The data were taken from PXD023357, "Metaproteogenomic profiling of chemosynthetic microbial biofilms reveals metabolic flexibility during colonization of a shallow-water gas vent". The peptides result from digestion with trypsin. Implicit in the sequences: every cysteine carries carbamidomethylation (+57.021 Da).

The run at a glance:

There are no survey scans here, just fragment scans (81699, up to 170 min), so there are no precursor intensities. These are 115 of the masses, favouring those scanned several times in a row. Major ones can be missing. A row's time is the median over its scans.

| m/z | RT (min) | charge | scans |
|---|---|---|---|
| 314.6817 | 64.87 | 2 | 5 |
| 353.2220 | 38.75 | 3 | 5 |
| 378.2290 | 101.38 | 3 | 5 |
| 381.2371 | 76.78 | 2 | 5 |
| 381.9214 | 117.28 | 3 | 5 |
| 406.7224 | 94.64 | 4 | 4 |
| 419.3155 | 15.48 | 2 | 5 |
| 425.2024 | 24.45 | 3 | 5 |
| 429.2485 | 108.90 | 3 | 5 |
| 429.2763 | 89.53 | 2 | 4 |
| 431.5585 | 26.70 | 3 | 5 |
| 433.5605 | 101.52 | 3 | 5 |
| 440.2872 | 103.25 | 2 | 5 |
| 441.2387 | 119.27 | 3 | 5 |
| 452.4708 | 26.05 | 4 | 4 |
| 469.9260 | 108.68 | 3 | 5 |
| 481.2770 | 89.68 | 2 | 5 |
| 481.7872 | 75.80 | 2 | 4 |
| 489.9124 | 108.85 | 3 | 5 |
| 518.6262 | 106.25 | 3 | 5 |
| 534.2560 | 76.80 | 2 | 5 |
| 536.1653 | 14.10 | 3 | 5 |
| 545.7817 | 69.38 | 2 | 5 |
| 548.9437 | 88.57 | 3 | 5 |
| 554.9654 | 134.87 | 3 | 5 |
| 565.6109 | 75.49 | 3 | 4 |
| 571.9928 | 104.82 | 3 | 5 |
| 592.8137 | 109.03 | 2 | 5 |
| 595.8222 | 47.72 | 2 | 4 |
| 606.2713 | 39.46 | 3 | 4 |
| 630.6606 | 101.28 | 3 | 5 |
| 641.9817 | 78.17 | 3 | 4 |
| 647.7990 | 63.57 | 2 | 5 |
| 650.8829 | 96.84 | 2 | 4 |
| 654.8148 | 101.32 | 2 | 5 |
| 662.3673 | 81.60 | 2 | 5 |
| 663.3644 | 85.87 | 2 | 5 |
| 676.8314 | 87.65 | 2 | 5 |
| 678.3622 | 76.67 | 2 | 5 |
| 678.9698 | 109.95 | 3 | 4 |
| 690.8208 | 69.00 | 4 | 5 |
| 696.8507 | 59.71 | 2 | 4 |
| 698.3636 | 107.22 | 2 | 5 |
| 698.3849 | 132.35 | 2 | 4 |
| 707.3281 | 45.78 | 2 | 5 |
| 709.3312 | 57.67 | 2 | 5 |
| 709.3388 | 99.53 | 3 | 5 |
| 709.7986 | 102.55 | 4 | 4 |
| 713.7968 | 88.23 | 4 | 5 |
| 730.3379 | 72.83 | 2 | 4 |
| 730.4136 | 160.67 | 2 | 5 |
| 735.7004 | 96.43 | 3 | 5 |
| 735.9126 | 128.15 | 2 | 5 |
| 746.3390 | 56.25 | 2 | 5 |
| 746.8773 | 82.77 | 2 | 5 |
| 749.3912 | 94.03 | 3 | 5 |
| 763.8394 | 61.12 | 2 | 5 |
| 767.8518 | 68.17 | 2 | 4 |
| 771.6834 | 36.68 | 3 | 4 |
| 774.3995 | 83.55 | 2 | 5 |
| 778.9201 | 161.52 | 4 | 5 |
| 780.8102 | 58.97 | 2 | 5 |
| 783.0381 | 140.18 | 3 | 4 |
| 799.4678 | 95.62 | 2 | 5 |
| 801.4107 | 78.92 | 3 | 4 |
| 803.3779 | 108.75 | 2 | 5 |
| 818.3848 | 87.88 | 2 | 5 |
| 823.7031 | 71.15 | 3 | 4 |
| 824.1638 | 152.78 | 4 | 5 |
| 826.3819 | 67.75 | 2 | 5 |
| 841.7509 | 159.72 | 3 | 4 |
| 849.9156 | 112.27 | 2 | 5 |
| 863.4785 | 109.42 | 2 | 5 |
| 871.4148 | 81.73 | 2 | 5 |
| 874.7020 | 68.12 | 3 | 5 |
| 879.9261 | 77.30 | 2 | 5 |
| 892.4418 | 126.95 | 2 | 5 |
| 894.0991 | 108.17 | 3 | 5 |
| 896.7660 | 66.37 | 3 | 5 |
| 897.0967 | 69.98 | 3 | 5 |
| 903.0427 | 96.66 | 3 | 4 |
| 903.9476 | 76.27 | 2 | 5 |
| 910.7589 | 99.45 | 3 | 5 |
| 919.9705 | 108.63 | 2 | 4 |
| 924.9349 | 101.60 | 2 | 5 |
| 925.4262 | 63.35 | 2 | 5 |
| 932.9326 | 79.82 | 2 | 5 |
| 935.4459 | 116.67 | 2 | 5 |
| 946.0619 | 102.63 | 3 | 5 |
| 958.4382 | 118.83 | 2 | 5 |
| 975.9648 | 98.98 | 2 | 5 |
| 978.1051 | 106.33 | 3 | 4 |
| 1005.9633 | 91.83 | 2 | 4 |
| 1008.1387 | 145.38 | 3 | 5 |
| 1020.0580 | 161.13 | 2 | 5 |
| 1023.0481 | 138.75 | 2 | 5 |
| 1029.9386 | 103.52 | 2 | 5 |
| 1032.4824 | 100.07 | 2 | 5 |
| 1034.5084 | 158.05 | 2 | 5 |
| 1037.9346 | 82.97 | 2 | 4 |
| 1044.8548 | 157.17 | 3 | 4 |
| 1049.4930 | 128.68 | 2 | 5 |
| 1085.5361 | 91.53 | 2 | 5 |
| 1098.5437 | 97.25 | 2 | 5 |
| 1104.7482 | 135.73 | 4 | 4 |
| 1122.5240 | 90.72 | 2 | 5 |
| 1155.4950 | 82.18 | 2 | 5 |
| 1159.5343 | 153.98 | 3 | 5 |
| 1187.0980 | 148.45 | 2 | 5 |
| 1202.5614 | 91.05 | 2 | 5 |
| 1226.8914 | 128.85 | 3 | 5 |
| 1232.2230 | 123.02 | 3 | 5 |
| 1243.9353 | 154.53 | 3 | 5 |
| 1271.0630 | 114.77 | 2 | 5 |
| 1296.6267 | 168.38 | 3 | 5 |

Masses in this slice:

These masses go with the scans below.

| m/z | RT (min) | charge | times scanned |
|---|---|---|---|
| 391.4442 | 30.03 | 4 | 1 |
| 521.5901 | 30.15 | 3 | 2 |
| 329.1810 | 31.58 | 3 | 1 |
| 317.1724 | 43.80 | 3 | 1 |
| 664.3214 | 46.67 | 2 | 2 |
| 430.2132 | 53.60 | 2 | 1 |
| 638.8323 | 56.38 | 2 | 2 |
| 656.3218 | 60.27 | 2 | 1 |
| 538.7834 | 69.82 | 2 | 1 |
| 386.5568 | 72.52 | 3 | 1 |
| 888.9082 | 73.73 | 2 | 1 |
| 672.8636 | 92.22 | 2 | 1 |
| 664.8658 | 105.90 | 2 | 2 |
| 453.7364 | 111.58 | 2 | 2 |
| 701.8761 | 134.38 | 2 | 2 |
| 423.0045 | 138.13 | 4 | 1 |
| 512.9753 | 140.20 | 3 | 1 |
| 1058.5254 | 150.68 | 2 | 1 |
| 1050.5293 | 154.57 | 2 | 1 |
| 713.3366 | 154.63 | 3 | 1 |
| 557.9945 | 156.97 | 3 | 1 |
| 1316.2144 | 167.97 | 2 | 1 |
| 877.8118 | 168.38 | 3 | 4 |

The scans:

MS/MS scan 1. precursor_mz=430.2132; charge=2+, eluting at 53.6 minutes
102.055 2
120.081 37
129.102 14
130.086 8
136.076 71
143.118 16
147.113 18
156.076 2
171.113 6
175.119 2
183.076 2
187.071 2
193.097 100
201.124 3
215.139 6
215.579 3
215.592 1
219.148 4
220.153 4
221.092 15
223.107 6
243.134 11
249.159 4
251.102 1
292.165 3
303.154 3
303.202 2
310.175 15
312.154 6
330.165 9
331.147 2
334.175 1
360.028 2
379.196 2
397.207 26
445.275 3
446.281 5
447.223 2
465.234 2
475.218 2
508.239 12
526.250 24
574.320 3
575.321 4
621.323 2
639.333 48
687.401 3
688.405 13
Fragment ions:
147.113,y1
310.175,y2
397.207,y3
526.250,y4
639.333,y5
221.092,b2
334.175,b3
129.102,y1-H2O
130.086,y1-NH3
292.165,y2-H2O
379.196,y3-H2O
508.239,y4-H2O
621.323,y5-H2O
193.097,a2
215.139,internal LE-CO
223.107,internal SY-CO
243.134,internal LE
251.102,internal SY
312.154,internal LES-H2O
330.165,internal LES
102.055,E immonium
136.076,Y immonium
Best hit: GYLESYK
Confidence in the match: good, 85%

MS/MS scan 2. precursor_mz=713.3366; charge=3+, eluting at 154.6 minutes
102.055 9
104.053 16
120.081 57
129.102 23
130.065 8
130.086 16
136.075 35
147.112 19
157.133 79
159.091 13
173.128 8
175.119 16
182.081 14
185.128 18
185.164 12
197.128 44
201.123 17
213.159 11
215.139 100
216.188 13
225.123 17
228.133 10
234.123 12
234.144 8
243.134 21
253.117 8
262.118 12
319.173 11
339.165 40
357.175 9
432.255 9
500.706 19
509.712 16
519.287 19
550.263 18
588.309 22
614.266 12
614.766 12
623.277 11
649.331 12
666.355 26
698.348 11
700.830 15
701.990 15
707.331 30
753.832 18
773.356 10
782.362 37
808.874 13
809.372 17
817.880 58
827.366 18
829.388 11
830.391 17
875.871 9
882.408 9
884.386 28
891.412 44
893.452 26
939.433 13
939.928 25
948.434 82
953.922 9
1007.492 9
Fragment ions:
147.112,y1
234.144,y2
550.263,y5
649.331,y6
893.452,y8
1007.492,y9
700.830,y12^2
782.362,y13^2
817.880,y14^2
891.412,y15^2
948.434,y16^2
243.134,b2
357.175,b3
129.102,y1-H2O
130.086,y1-NH3
773.356,y13-H2O^2
808.874,y14-H2O^2
809.372,y14-NH3^2
882.408,y15-H2O^2
939.433,y16-H2O^2
939.928,y16-NH3^2
225.123,b2-H2O
339.165,b3-H2O
102.055,a1
215.139,a2
707.331,prec-H2O^3
228.133,internal LN
234.123,internal NF-CO
262.118,internal NF
104.053,M immonium
120.081,F immonium
136.075,Y immonium
Best hit: ELNFAYLEINPFVMQGSK + a calcium ion in place of two protons (+37.947 Da) (site open)
Confidence in the match: good, 90%

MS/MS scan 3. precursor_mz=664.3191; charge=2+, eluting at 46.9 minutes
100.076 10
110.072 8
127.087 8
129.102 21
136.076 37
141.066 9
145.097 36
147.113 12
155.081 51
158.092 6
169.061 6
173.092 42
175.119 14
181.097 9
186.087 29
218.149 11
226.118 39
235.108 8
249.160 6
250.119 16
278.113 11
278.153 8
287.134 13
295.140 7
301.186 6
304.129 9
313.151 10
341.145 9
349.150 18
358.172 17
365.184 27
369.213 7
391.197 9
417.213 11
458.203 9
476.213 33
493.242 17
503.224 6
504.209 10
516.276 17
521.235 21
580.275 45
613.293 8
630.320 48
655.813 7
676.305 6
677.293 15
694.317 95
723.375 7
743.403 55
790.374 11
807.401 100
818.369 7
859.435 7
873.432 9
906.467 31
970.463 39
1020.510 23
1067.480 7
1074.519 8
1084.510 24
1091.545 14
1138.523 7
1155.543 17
Fragment ions:
147.113,y1
218.149,y2
365.184,y3
493.242,y4
580.275,y5
694.317,y6
807.401,y7
970.463,y8
1084.510,y9
1155.543,y10
173.092,b2
358.172,b4
521.235,b5
129.102,y1-H2O
301.186,y3-CH4SO
476.213,y4-NH3
516.276,y5-CH4SO
630.320,y6-CH4SO
676.305,y6-H2O
677.293,y6-NH3
743.403,y7-CH4SO
790.374,y7-NH3
906.467,y8-CH4SO
1020.510,y9-CH4SO
1067.480,y9-NH3
1091.545,y10-CH4SO
1138.523,y10-NH3
155.081,b2-H2O
226.118,b3-H2O
341.145,b4-NH3
503.224,b5-H2O
504.209,b5-NH3
818.369,b8-NH3
145.097,a2
158.092,internal AN-CO
186.087,internal AN
250.119,internal NY-CO
278.113,internal NY
287.134,internal TAN
349.150,internal ANY
391.197,internal NYL
136.076,Y immonium
Best hit: ATANYLNSQM[+15.9949]AK
Confidence in the match: firm, 99%

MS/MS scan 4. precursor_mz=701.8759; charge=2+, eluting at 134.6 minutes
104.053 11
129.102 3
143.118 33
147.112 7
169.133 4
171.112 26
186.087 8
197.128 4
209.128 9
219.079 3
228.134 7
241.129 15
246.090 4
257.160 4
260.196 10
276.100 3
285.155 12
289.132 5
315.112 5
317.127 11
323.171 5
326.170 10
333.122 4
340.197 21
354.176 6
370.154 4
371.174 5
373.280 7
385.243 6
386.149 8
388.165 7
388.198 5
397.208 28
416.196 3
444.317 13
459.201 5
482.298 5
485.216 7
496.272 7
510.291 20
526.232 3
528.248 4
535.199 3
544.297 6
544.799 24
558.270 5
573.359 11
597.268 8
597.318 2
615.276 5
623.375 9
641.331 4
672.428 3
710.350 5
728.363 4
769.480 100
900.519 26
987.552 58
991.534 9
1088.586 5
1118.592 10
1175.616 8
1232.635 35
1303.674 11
Fragment ions:
147.112,y1
260.196,y2
373.280,y3
444.317,y4
573.359,y5
672.428,y6
769.480,y7
385.243,y7^2
900.519,y8
987.552,y9
1118.592,y10
1175.616,y11
1232.635,y12
1303.674,y13
171.112,b2
228.134,b3
285.155,b4
416.196,b5
129.102,y1-H2O
485.216,b6-H2O
143.118,a2
257.160,a4
388.198,a5
169.133,internal PV-CO
186.087,internal AGG
197.128,internal PV
219.079,internal MS
246.090,internal GGM
276.100,internal GMS
317.127,internal AGGM
326.170,internal PVE
333.122,internal GGMS
397.208,internal PVEA
510.291,internal PVEAI
623.375,internal PVEAIL
104.053,M immonium
Best hit: VAGGMSMPVEAILK
Confidence in the match: firm, 99%

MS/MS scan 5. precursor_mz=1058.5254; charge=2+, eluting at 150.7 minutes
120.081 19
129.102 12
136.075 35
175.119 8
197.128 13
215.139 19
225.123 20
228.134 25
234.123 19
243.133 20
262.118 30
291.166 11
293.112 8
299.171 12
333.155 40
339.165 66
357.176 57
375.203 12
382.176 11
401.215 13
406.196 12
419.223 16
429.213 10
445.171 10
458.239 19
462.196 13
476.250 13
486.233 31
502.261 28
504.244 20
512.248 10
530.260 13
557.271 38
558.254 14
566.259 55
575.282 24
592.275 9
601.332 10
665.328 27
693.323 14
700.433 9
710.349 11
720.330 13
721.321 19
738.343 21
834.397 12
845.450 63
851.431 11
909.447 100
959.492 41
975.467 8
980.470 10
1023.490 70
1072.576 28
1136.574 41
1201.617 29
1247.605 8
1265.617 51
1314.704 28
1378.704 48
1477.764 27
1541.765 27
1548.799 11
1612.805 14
Fragment ions:
291.166,y3
419.223,y4
566.259,y5
665.328,y6
909.447,y8
1023.490,y9
512.248,y9^2
1136.574,y10
1265.617,y11
1378.704,y12
1541.765,y13
1612.805,y14
243.133,b2
357.176,b3
504.244,b4
575.282,b5
738.343,b6
851.431,b7
980.470,b8
129.102,y1-H2O
401.215,y4-H2O
502.261,y5-CH4SO
601.332,y6-CH4SO
845.450,y8-CH4SO
959.492,y9-CH4SO
1072.576,y10-CH4SO
1201.617,y11-CH4SO
1247.605,y11-H2O
1314.704,y12-CH4SO
1477.764,y13-CH4SO
1548.799,y14-CH4SO
225.123,b2-H2O
339.165,b3-H2O
486.233,b4-H2O
557.271,b5-H2O
558.254,b5-NH3
720.330,b6-H2O
721.321,b6-NH3
834.397,b7-NH3
215.139,a2
476.250,a4
710.349,a6
228.134,internal LN
234.123,internal NF-CO
262.118,internal NF
333.155,internal NFA
375.203,internal LNF
382.176,internal FAY
406.196,internal YLE
458.239,internal NPFV
120.081,F immonium
136.075,Y immonium
Best hit: ELNFAYLEINPFVM[+15.9949]QGSK
Confidence in the match: firm, 99%

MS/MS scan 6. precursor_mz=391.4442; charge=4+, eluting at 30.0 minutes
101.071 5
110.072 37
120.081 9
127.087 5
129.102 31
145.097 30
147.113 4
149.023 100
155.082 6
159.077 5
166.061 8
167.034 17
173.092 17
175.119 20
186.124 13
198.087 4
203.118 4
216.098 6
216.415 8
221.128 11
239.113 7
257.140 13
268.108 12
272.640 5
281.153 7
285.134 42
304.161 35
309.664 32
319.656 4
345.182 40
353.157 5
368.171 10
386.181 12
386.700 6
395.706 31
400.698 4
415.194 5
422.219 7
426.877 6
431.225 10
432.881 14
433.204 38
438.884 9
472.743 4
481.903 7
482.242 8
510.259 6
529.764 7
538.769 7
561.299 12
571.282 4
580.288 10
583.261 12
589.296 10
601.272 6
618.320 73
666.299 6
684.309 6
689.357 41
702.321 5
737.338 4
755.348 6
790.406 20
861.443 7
Fragment ions:
175.119,y1
304.161,y2
433.204,y3
561.299,y4
281.153,y4^2
618.320,y5
309.664,y5^2
689.357,y6
345.182,y6^2
790.406,y7
395.706,y7^2
861.443,y8
431.225,y8^2
510.259,y10^2
538.769,y11^2
589.296,y12^2
438.884,y13^3
386.181,b3
601.272,b6
702.321,b7
415.194,y3-H2O
272.640,y4-NH3^2
386.700,y7-H2O^2
422.219,y8-H2O^2
472.743,y9-H2O^2
529.764,y11-H2O^2
580.288,y12-H2O^2
368.171,b3-H2O
583.261,b6-H2O
684.309,b7-H2O
755.348,b8-H2O
221.128,a2
145.097,internal TA-CO
155.082,internal TA-H2O
159.077,internal TG
173.092,internal TA
186.124,internal GK
198.087,internal TGG-H2O
216.098,internal TGG
239.113,internal HT
257.140,internal FH-CO
285.134,internal FH
353.157,internal HTGG
110.072,H immonium
120.081,F immonium
Best hit: TFHTGGTATAGKEER
Confidence in the match: firm, 99%

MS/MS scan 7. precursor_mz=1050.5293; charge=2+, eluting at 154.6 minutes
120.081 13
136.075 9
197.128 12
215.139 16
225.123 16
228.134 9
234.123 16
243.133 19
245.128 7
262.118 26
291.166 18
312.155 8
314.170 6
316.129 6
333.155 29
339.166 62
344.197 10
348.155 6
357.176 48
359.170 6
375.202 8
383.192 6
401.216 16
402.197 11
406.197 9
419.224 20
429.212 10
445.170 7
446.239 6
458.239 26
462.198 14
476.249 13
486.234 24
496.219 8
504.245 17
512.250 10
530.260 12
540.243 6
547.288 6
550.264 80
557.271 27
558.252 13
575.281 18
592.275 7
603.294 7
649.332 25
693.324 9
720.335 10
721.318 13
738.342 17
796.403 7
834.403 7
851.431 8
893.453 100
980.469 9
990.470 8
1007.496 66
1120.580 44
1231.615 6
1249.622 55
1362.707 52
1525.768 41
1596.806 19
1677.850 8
Compared with scan 5, the neutral mass is about 15.99 Da lighter. Recurring here: that scan's b3, b4, b5, b6, b7, b8, y3 and y4. Shifted by that mass: that scan's y5 to 550.264, y6 to 649.332, y8 to 893.453, y9 to 1007.496, y10 to 1120.580.
Fragment ions:
291.166,y3
419.224,y4
550.264,y5
649.332,y6
796.403,y7
893.453,y8
1007.496,y9
1120.580,y10
1249.622,y11
1362.707,y12
1525.768,y13
1596.806,y14
243.133,b2
357.176,b3
504.245,b4
575.281,b5
738.342,b6
851.431,b7
980.469,b8
401.216,y4-H2O
402.197,y4-NH3
990.470,y9-NH3
1231.615,y11-H2O
225.123,b2-H2O
339.166,b3-H2O
486.234,b4-H2O
557.271,b5-H2O
558.252,b5-NH3
720.335,b6-H2O
721.318,b6-NH3
834.403,b7-NH3
215.139,a2
476.249,a4
547.288,a5
228.134,internal LN
234.123,internal NF-CO
245.128,internal PF
262.118,internal NF
333.155,internal NFA
344.197,internal PFV
359.170,internal NPF
375.202,internal LNF
406.197,internal YLE
446.239,internal LNFA
458.239,internal NPFV
496.219,internal NFAY
603.294,internal PFVMQ
120.081,F immonium
136.075,Y immonium
Best hit: ELNFAYLEINPFVMQGSK
Confidence in the match: firm, 99%

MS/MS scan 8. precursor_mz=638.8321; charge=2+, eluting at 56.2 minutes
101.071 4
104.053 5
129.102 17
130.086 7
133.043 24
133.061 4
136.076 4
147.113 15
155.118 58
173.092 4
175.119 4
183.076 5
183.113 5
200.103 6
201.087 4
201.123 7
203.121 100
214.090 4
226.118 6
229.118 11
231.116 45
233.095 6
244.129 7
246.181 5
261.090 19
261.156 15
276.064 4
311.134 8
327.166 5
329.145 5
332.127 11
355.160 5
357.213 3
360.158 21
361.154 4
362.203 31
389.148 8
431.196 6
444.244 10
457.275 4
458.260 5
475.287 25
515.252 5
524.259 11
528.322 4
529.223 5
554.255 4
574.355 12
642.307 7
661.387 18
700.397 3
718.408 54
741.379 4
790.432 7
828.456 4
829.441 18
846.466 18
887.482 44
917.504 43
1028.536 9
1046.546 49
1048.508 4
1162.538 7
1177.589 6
Fragment ions:
147.113,y1
261.156,y2
362.203,y3
475.287,y4
574.355,y5
661.387,y6
718.408,y7
846.466,y8
917.504,y9
1046.546,y10
1177.589,y11
231.116,b2
360.158,b3
431.196,b4
129.102,y1-H2O
130.086,y1-NH3
244.129,y2-NH3
457.275,y4-H2O
458.260,y4-NH3
700.397,y7-H2O
828.456,y8-H2O
829.441,y8-NH3
1028.536,y10-H2O
203.121,a2
173.092,internal EA-CO
183.076,internal EA-H2O
200.103,internal AQ
201.087,internal EA
233.095,internal ME-CO
261.090,internal ME
311.134,internal EAQ-H2O
329.145,internal EAQ
332.127,internal MEA
357.213,internal GSVL
101.071,Q immonium
104.053,M immonium
Best hit: VMEAQGSVLTNK
Confidence in the match: firm, 99%

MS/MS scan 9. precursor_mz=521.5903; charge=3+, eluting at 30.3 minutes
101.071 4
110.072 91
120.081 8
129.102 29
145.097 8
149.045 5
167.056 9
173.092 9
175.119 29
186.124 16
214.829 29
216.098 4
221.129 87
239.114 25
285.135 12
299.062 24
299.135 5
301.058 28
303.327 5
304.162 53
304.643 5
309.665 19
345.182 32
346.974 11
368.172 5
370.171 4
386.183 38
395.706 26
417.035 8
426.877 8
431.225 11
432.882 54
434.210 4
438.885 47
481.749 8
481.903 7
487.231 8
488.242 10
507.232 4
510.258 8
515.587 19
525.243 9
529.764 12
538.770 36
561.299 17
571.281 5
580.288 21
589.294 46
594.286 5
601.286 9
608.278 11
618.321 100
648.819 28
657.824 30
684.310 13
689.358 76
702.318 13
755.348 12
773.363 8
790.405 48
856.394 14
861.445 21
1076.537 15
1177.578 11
Same neutral mass as scan 6, in a different charge state and at about the same time. Recurring here: scan 6's y7, y7^2, y8, y8^2, y10^2, y11^2, y12^2 and y13^3.
Fragment ions:
175.119,y1
304.162,y2
561.299,y4
618.321,y5
309.665,y5^2
689.358,y6
345.182,y6^2
790.405,y7
395.706,y7^2
861.445,y8
431.225,y8^2
481.749,y9^2
510.258,y10^2
1076.537,y11
538.770,y11^2
1177.578,y12
589.294,y12^2
657.824,y13^2
438.885,y13^3
386.183,b3
487.231,b4
702.318,b7
773.363,b8
529.764,y11-H2O^2
580.288,y12-H2O^2
648.819,y13-H2O^2
368.172,b3-H2O
684.310,b7-H2O
755.348,b8-H2O
856.394,b9-H2O
221.129,a2
515.587,prec-H2O^3
145.097,internal TA-CO
173.092,internal TA
186.124,internal GK
216.098,internal TGG
239.114,internal HT
285.135,internal FH
110.072,H immonium
120.081,F immonium
Best hit: TFHTGGTATAGKEER
Confidence in the match: firm, 99%

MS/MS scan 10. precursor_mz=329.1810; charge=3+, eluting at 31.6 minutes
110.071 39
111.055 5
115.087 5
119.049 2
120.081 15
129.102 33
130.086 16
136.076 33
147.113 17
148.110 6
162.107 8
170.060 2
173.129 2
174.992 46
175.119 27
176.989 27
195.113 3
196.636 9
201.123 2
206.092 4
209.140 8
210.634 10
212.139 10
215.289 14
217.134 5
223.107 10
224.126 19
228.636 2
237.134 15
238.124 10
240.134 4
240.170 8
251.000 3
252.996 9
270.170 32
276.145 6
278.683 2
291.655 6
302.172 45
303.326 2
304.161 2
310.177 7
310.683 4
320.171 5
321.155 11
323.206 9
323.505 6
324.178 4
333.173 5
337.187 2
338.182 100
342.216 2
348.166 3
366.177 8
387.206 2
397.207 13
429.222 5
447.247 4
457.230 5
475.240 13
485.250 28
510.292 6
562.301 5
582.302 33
Fragment ions:
175.119,y1
338.182,y2
485.250,y3
582.302,y4
291.655,y4^2
429.222,y6^2
129.102,b2^2
320.171,y2-H2O
321.155,y2-NH3
240.170,b2-NH3
387.206,b3-NH3
397.207,b6-H2O^2
323.505,prec-NH3^3
120.081,F immonium
136.076,Y immonium
Best hit: KKM[+15.9949]PFYR
Confidence in the match: firm, 99%

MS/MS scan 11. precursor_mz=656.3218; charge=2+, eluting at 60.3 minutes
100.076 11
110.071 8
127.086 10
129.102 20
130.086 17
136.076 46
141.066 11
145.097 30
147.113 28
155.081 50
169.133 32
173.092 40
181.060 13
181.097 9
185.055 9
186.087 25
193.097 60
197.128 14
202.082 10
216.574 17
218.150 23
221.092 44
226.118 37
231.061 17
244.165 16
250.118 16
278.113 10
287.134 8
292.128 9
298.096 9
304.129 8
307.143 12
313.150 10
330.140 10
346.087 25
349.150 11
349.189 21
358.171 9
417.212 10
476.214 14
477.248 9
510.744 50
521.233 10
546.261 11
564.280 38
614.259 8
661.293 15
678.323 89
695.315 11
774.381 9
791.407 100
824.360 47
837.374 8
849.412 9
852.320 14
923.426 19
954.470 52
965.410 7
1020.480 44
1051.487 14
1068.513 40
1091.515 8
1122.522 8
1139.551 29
Against scan 3, the neutral mass is about 15.99 Da lighter. Shared peaks include that scan's b2, b4, b5, y1 and y2. Moved by the same mass: scan 3's y3 to 349.189, y4 to 477.248, y5 to 564.280, y6 to 678.323, y7 to 791.407.
Fragment ions:
147.113,y1
218.150,y2
349.189,y3
477.248,y4
564.280,y5
678.323,y6
791.407,y7
954.470,y8
1068.513,y9
1139.551,y10
173.092,b2
358.171,b4
521.233,b5
129.102,y1-H2O
130.086,y1-NH3
661.293,y6-NH3
774.381,y7-NH3
1051.487,y9-NH3
1122.522,y10-NH3
155.081,b2-H2O
226.118,b3-H2O
145.097,a2
186.087,internal AN
202.082,internal NS
250.118,internal NY-CO
278.113,internal NY
287.134,internal TAN
330.140,internal NSQ
349.150,internal ANY
136.076,Y immonium
Best hit: ATANYLNSQMAK
Confidence in the match: firm, 99%

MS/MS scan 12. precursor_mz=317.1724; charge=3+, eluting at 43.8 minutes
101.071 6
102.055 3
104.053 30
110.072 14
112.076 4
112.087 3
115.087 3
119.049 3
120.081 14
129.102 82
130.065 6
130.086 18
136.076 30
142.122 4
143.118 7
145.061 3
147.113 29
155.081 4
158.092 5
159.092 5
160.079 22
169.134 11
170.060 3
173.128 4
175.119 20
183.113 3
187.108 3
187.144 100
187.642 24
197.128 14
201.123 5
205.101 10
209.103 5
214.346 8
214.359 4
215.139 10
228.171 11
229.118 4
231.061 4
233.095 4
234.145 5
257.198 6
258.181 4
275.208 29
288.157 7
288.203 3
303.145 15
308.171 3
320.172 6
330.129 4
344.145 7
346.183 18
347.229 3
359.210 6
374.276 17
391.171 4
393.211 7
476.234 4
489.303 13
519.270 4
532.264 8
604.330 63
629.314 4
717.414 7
Fragment ions:
147.113,y1
275.208,y2
374.276,y3
187.642,y3^2
489.303,y4
604.330,y5
717.414,y6
359.210,y6^2
233.095,b2
346.183,b3
129.102,y1-H2O
130.086,y1-NH3
257.198,y2-H2O
258.181,y2-NH3
205.101,a2
330.129,internal DDV
344.145,internal IDD
104.053,M immonium
Best hit: MTIDDVKK
Confidence in the match: firm, 99%

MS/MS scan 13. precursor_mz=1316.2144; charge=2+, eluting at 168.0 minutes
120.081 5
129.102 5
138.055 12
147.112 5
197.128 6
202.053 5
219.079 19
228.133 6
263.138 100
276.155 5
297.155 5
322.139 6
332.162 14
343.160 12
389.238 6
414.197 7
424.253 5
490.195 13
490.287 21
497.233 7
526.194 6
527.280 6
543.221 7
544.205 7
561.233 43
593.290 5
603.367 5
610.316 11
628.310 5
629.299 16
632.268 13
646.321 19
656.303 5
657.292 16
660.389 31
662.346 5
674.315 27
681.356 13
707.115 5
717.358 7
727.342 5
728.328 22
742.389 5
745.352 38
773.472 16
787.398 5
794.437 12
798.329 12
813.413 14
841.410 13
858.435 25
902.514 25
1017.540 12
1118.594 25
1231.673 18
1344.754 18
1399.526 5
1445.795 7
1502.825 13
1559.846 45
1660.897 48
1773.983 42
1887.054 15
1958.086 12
Fragment ions:
147.112,y1
276.155,y2
389.238,y3
490.287,y4
603.367,y5
660.389,y6
773.472,y7
902.514,y8
1017.540,y9
1118.594,y10
1231.673,y11
1344.754,y12
1445.795,y13
129.102,y1-H2O
Best hit: AMLN[+0.9840]DIAILTGATLITDELGLTLEK at M+1
Confidence in the match: good, 90%

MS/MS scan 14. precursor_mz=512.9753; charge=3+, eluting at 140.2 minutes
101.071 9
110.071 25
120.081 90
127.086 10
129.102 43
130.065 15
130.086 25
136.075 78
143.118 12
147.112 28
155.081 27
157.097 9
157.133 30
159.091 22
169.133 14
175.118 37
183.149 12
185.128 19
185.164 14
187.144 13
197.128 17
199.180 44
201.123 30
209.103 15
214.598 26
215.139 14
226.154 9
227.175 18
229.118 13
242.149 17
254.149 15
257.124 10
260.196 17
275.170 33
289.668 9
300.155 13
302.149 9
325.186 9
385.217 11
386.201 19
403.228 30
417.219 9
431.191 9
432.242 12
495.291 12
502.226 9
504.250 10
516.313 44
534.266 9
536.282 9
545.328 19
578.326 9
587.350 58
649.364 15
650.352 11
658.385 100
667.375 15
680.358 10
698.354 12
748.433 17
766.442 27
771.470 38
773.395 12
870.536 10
Fragment ions:
147.112,y1
275.170,y3
403.228,y4
516.313,y5
587.350,y6
658.385,y7
771.470,y8
870.536,y9
155.081,b2
254.149,b3
495.291,b5
667.375,b7
766.442,b8
129.102,y1-H2O
130.086,y1-NH3
201.123,y2-NH3
385.217,y4-H2O
386.201,y4-NH3
578.326,b6-H2O
649.364,b7-H2O
650.352,b7-NH3
748.433,b8-H2O
127.086,a2
226.154,a3
157.133,internal IA-CO
169.133,internal PV-CO
185.128,internal IA
197.128,internal PV
242.149,internal LQ
257.124,internal QGA
101.071,Q immonium
Best hit: GPVLQTAVIAAIQGAK
Confidence in the match: firm, 99%

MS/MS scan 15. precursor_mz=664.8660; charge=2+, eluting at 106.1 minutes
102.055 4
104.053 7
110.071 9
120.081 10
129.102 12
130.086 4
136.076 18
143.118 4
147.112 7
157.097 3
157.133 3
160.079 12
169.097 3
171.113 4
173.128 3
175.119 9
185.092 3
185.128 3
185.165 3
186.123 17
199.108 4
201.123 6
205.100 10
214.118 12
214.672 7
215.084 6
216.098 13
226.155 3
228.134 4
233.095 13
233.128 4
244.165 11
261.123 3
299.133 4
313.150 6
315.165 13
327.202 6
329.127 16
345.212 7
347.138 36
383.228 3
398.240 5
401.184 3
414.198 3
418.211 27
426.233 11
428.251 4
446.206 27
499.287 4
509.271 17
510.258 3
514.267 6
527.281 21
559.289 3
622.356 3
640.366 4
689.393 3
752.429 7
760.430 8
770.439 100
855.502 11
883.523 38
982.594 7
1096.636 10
Fragment ions:
147.112,y1
244.165,y2
345.212,y3
770.439,y7
883.523,y8
982.594,y9
1096.636,y10
233.095,b2
347.138,b3
446.206,b4
559.289,b5
129.102,y1-H2O
130.086,y1-NH3
226.155,y2-H2O
327.202,y3-H2O
752.429,y7-H2O
215.084,b2-H2O
329.127,b3-H2O
205.100,a2
418.211,a4
171.113,internal PT-CO
186.123,internal NV-CO
199.108,internal PT
214.118,internal NV
216.098,internal TN
228.134,internal NL
313.150,internal PTN
315.165,internal TNV
426.233,internal IPTN
428.251,internal TNVI
527.281,internal PTNLT
104.053,M immonium
Best hit: MTNVIPTNLTPK
Confidence in the match: firm, 99%

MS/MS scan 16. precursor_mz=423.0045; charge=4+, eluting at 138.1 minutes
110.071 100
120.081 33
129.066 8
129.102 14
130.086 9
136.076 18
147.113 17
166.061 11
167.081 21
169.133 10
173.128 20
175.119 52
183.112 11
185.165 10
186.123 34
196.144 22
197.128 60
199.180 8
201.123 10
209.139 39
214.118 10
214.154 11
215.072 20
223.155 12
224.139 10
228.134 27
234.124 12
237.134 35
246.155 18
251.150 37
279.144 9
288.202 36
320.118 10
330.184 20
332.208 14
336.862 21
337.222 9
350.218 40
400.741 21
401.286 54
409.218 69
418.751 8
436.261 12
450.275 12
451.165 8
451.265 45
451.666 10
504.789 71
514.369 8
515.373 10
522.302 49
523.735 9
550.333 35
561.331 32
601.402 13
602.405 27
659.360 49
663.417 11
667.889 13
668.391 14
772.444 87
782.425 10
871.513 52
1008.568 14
Fragment ions:
175.119,y1
246.155,y2
409.218,y3
522.302,y4
659.360,y5
330.184,y5^2
772.444,y6
871.513,y7
436.261,y7^2
1008.568,y8
504.789,y8^2
336.862,y8^3
561.331,y9^2
667.889,y11^2
224.139,b2-H2O
337.222,b3-H2O
451.265,b4-H2O
550.333,b5-H2O
663.417,b6-H2O
400.741,b7-H2O^2
450.275,b8-H2O^2
214.154,a2
418.751,prec-NH3^4
186.123,internal NV-CO
209.139,internal HV-CO
214.118,internal NV
223.155,internal LH-CO
228.134,internal LN
237.134,internal HV
251.150,internal LH
350.218,internal VLH
110.071,H immonium
136.076,Y immonium
668.391,y11^2 13C
Best hit: QLLNVLHVIHLYAR
Confidence in the match: firm, 99%

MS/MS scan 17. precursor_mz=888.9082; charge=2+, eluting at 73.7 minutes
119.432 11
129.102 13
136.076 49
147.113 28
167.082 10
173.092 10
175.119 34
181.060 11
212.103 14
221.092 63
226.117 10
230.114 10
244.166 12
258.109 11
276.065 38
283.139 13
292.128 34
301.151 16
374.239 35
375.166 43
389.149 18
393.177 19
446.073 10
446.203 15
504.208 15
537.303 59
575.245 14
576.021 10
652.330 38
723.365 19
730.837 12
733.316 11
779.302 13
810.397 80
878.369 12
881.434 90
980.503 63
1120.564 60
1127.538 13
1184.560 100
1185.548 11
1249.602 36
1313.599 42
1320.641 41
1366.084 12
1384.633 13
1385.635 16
Fragment ions:
147.113,y1
374.239,y3
537.303,y4
652.330,y5
723.365,y6
810.397,y7
881.434,y8
980.503,y9
1127.538,y10
1184.560,y11
1313.599,y12
1384.633,y13
221.092,b2
292.128,b3
393.177,b4
129.102,y1-H2O
1120.564,y11-CH4SO
1249.602,y12-CH4SO
1320.641,y13-CH4SO
375.166,b4-H2O
446.203,b5-H2O
575.245,b6-H2O
733.316,b8-CH4SO
779.302,b8-H2O
878.369,b9-H2O
173.092,internal AT
212.103,internal GAT-H2O
230.114,internal GAT
258.109,internal AEG
301.151,internal GATA
136.076,Y immonium
1385.635,y13 13C
Best hit: YGATAEGM[+15.9949]VASADYNIK
Confidence in the match: firm, 99%

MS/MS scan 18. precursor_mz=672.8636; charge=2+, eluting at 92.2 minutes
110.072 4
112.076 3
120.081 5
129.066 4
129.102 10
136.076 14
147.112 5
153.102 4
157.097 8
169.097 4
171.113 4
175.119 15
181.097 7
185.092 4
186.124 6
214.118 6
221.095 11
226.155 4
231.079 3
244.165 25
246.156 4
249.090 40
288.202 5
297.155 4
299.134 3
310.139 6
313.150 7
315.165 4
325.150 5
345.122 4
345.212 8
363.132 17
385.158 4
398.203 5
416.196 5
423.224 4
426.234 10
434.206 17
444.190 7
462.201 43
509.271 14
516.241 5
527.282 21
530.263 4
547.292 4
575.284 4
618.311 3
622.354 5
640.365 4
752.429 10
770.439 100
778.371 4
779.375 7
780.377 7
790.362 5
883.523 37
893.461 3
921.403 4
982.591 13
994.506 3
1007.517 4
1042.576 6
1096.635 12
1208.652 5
Relative to scan 15, the neutral mass is about 16.00 Da heavier. Recurring here: scan 15's y1, y2, y3, y7, y8, y9 and y10. Shifted by that mass: scan 15's b2 to 249.090, b3 to 363.132, b4 to 462.201, b5 to 575.284.
Fragment ions:
147.112,y1
244.165,y2
345.212,y3
770.439,y7
883.523,y8
982.591,y9
1096.635,y10
249.090,b2
363.132,b3
462.201,b4
575.284,b5
129.102,y1-H2O
226.155,y2-H2O
752.429,y7-H2O
185.092,b2-CH4SO
231.079,b2-H2O
299.134,b3-CH4SO
345.122,b3-H2O
398.203,b4-CH4SO
444.190,b4-H2O
221.095,a2
434.206,a4
547.292,a5
186.124,internal NV-CO
214.118,internal NV
297.155,internal TNV-H2O
313.150,internal PTN
315.165,internal TNV
426.234,internal IPTN
527.282,internal PTNLT
Best hit: M[+15.9949]TNVIPTNLTPK
Confidence in the match: firm, 99%

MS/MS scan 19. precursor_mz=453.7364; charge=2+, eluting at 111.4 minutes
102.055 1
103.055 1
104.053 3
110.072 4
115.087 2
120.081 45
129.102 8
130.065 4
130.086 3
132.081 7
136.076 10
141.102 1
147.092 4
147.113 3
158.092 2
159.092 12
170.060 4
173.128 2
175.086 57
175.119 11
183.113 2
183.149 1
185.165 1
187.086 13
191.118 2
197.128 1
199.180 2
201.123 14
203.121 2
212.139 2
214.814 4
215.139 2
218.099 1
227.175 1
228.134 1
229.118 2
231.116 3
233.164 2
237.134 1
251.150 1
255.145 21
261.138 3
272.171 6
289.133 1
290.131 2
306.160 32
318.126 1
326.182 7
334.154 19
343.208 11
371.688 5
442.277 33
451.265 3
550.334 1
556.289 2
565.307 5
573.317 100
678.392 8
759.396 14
Fragment ions:
175.119,y1
272.171,y2
343.208,y3
442.277,y4
573.317,y5
759.396,y6
334.154,b2
158.092,y1-NH3
255.145,y2-NH3
326.182,y3-NH3
556.289,y5-NH3
371.688,y6-NH3^2
306.160,a2
203.121,internal MV-CO
231.116,internal MV
290.131,internal WM-CO
318.126,internal WM
104.053,M immonium
120.081,F immonium
159.092,W immonium
Best hit: FWMVAPR
Confidence in the match: firm, 99%

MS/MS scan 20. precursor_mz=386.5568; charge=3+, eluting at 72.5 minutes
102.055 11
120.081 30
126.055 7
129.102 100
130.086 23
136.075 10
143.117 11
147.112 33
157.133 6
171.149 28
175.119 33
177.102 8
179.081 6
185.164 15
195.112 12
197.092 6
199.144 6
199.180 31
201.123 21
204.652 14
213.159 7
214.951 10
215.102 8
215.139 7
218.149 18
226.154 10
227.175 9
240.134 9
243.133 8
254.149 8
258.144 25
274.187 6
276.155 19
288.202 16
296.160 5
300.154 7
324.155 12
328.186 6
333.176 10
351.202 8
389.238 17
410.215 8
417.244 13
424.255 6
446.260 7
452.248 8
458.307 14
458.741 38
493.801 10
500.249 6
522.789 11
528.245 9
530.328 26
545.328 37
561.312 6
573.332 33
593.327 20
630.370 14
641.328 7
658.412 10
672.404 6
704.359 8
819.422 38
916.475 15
Fragment ions:
147.112,y1
276.155,y2
389.238,y3
593.327,y5
819.422,y7
410.215,y7^2
916.475,y8
458.741,y8^2
522.789,y9^2
129.102,y1-H2O
130.086,y1-NH3
258.144,y2-H2O
704.359,y6-H2O
324.155,internal PPE
452.248,internal KPPE
528.245,internal PPEGF
641.328,internal PPEGFL
102.055,E immonium
120.081,F immonium
Best hit: IKPPEGFLEK
Confidence in the match: firm, 99%

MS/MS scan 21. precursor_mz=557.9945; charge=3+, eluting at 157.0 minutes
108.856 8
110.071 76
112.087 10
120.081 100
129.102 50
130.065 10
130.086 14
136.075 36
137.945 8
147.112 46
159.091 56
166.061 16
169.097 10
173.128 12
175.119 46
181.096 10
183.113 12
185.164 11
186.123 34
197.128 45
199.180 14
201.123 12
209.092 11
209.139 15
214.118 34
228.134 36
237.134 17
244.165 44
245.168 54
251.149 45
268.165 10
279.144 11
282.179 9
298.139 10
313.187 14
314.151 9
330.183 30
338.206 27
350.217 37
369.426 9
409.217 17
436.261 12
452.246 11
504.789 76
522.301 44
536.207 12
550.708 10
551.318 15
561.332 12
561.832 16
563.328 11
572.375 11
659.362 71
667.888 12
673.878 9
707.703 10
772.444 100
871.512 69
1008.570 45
Relative to scan 16, this peptide measures about 17.03 Da lighter. Recurring here: scan 16's y5^2, y6, y7, y7^2, y8, y8^2, y9^2 and y11^2.
Fragment ions:
175.119,y1
409.217,y3
522.301,y4
659.362,y5
330.183,y5^2
772.444,y6
871.512,y7
436.261,y7^2
1008.570,y8
504.789,y8^2
561.332,y9^2
667.888,y11^2
338.206,b3
452.246,b4
551.318,b5
197.128,a2
186.123,internal NV-CO
209.139,internal HV-CO
214.118,internal NV
228.134,internal LN
237.134,internal HV
251.149,internal LH
350.217,internal VLH
110.071,H immonium
112.087,R-NH3 immonium
136.075,Y immonium
561.832,y9^2 13C
Best hit: [-17.0265]-QLLNVLHVIHLYAR
Confidence in the match: firm, 99%

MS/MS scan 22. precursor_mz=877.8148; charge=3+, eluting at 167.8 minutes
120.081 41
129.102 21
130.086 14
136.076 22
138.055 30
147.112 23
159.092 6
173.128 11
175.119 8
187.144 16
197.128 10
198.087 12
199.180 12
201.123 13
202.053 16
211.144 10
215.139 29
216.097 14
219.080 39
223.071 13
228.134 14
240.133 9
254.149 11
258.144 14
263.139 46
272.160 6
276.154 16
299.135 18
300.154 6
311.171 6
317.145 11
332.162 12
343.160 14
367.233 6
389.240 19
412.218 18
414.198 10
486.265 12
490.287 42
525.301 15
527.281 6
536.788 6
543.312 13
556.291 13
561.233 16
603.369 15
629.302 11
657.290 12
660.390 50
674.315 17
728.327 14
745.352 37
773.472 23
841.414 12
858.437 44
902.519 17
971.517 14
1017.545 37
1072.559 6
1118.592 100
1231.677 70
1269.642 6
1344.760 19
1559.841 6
Fragment ions:
147.112,y1
276.154,y2
389.240,y3
490.287,y4
603.369,y5
660.390,y6
773.472,y7
902.519,y8
1017.545,y9
1118.592,y10
1231.677,y11
1344.760,y12
129.102,y1-H2O
130.086,y1-NH3
258.144,y2-H2O
1269.642,b13-NH3
254.149,internal LTG-H2O
272.160,internal LTG
300.154,internal DIA
Best hit: AMLN[+0.9840]DIAILTGATLITDELGLTLEK at M+1
Confidence in the match: good, 85%

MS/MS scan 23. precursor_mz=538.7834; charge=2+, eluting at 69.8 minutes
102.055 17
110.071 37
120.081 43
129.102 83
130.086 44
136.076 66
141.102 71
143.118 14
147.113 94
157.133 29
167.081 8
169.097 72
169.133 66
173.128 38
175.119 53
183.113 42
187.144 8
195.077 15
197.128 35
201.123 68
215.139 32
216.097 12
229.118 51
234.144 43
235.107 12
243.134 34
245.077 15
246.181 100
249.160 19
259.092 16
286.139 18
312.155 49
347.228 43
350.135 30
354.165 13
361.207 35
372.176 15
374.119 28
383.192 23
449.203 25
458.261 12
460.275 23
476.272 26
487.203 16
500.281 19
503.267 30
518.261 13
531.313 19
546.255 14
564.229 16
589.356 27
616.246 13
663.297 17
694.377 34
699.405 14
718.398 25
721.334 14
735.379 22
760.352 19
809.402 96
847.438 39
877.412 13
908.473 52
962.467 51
Fragment ions:
147.113,y1
234.144,y2
347.228,y3
476.272,y4
589.356,y5
718.398,y6
847.438,y7
962.467,y8
229.118,b2
487.203,b4
129.102,y1-H2O
130.086,y1-NH3
458.261,y4-H2O
201.123,a2
354.165,internal EEI-H2O
372.176,internal EEI
374.119,internal DEE
102.055,E immonium
Best hit: LDEEIELSK at M+1
Confidence in the match: firm, 99%

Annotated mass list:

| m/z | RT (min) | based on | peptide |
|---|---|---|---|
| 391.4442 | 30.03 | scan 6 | TFHTGGTATAGKEER |
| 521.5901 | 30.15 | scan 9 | TFHTGGTATAGKEER |
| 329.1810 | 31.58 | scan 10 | KKM[+15.9949]PFYR |
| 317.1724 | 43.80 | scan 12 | MTIDDVKK |
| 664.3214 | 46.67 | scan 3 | ATANYLNSQM[+15.9949]AK |
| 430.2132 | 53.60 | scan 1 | GYLESYK |
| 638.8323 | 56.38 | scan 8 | VMEAQGSVLTNK |
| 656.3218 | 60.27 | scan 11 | ATANYLNSQMAK |
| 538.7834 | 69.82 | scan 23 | LDEEIELSK at M+1 |
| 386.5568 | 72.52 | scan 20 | IKPPEGFLEK |
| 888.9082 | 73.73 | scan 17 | YGATAEGM[+15.9949]VASADYNIK |
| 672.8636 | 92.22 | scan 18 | M[+15.9949]TNVIPTNLTPK |
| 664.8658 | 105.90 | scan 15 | MTNVIPTNLTPK |
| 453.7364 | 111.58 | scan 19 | FWMVAPR |
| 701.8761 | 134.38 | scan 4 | VAGGMSMPVEAILK |
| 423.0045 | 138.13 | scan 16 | QLLNVLHVIHLYAR |
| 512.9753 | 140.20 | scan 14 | GPVLQTAVIAAIQGAK |
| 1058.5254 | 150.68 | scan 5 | ELNFAYLEINPFVM[+15.9949]QGSK |
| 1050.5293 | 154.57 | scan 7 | ELNFAYLEINPFVMQGSK |
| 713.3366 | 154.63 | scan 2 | ELNFAYLEINPFVMQGSK, carrying a calcium ion in place of two protons (+37.947 Da) at an undetermined site |
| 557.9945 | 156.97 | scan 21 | [-17.0265]-QLLNVLHVIHLYAR |
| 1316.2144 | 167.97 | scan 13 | AMLN[+0.9840]DIAILTGATLITDELGLTLEK at M+1 |
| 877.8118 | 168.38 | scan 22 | AMLN[+0.9840]DIAILTGATLITDELGLTLEK at M+1 |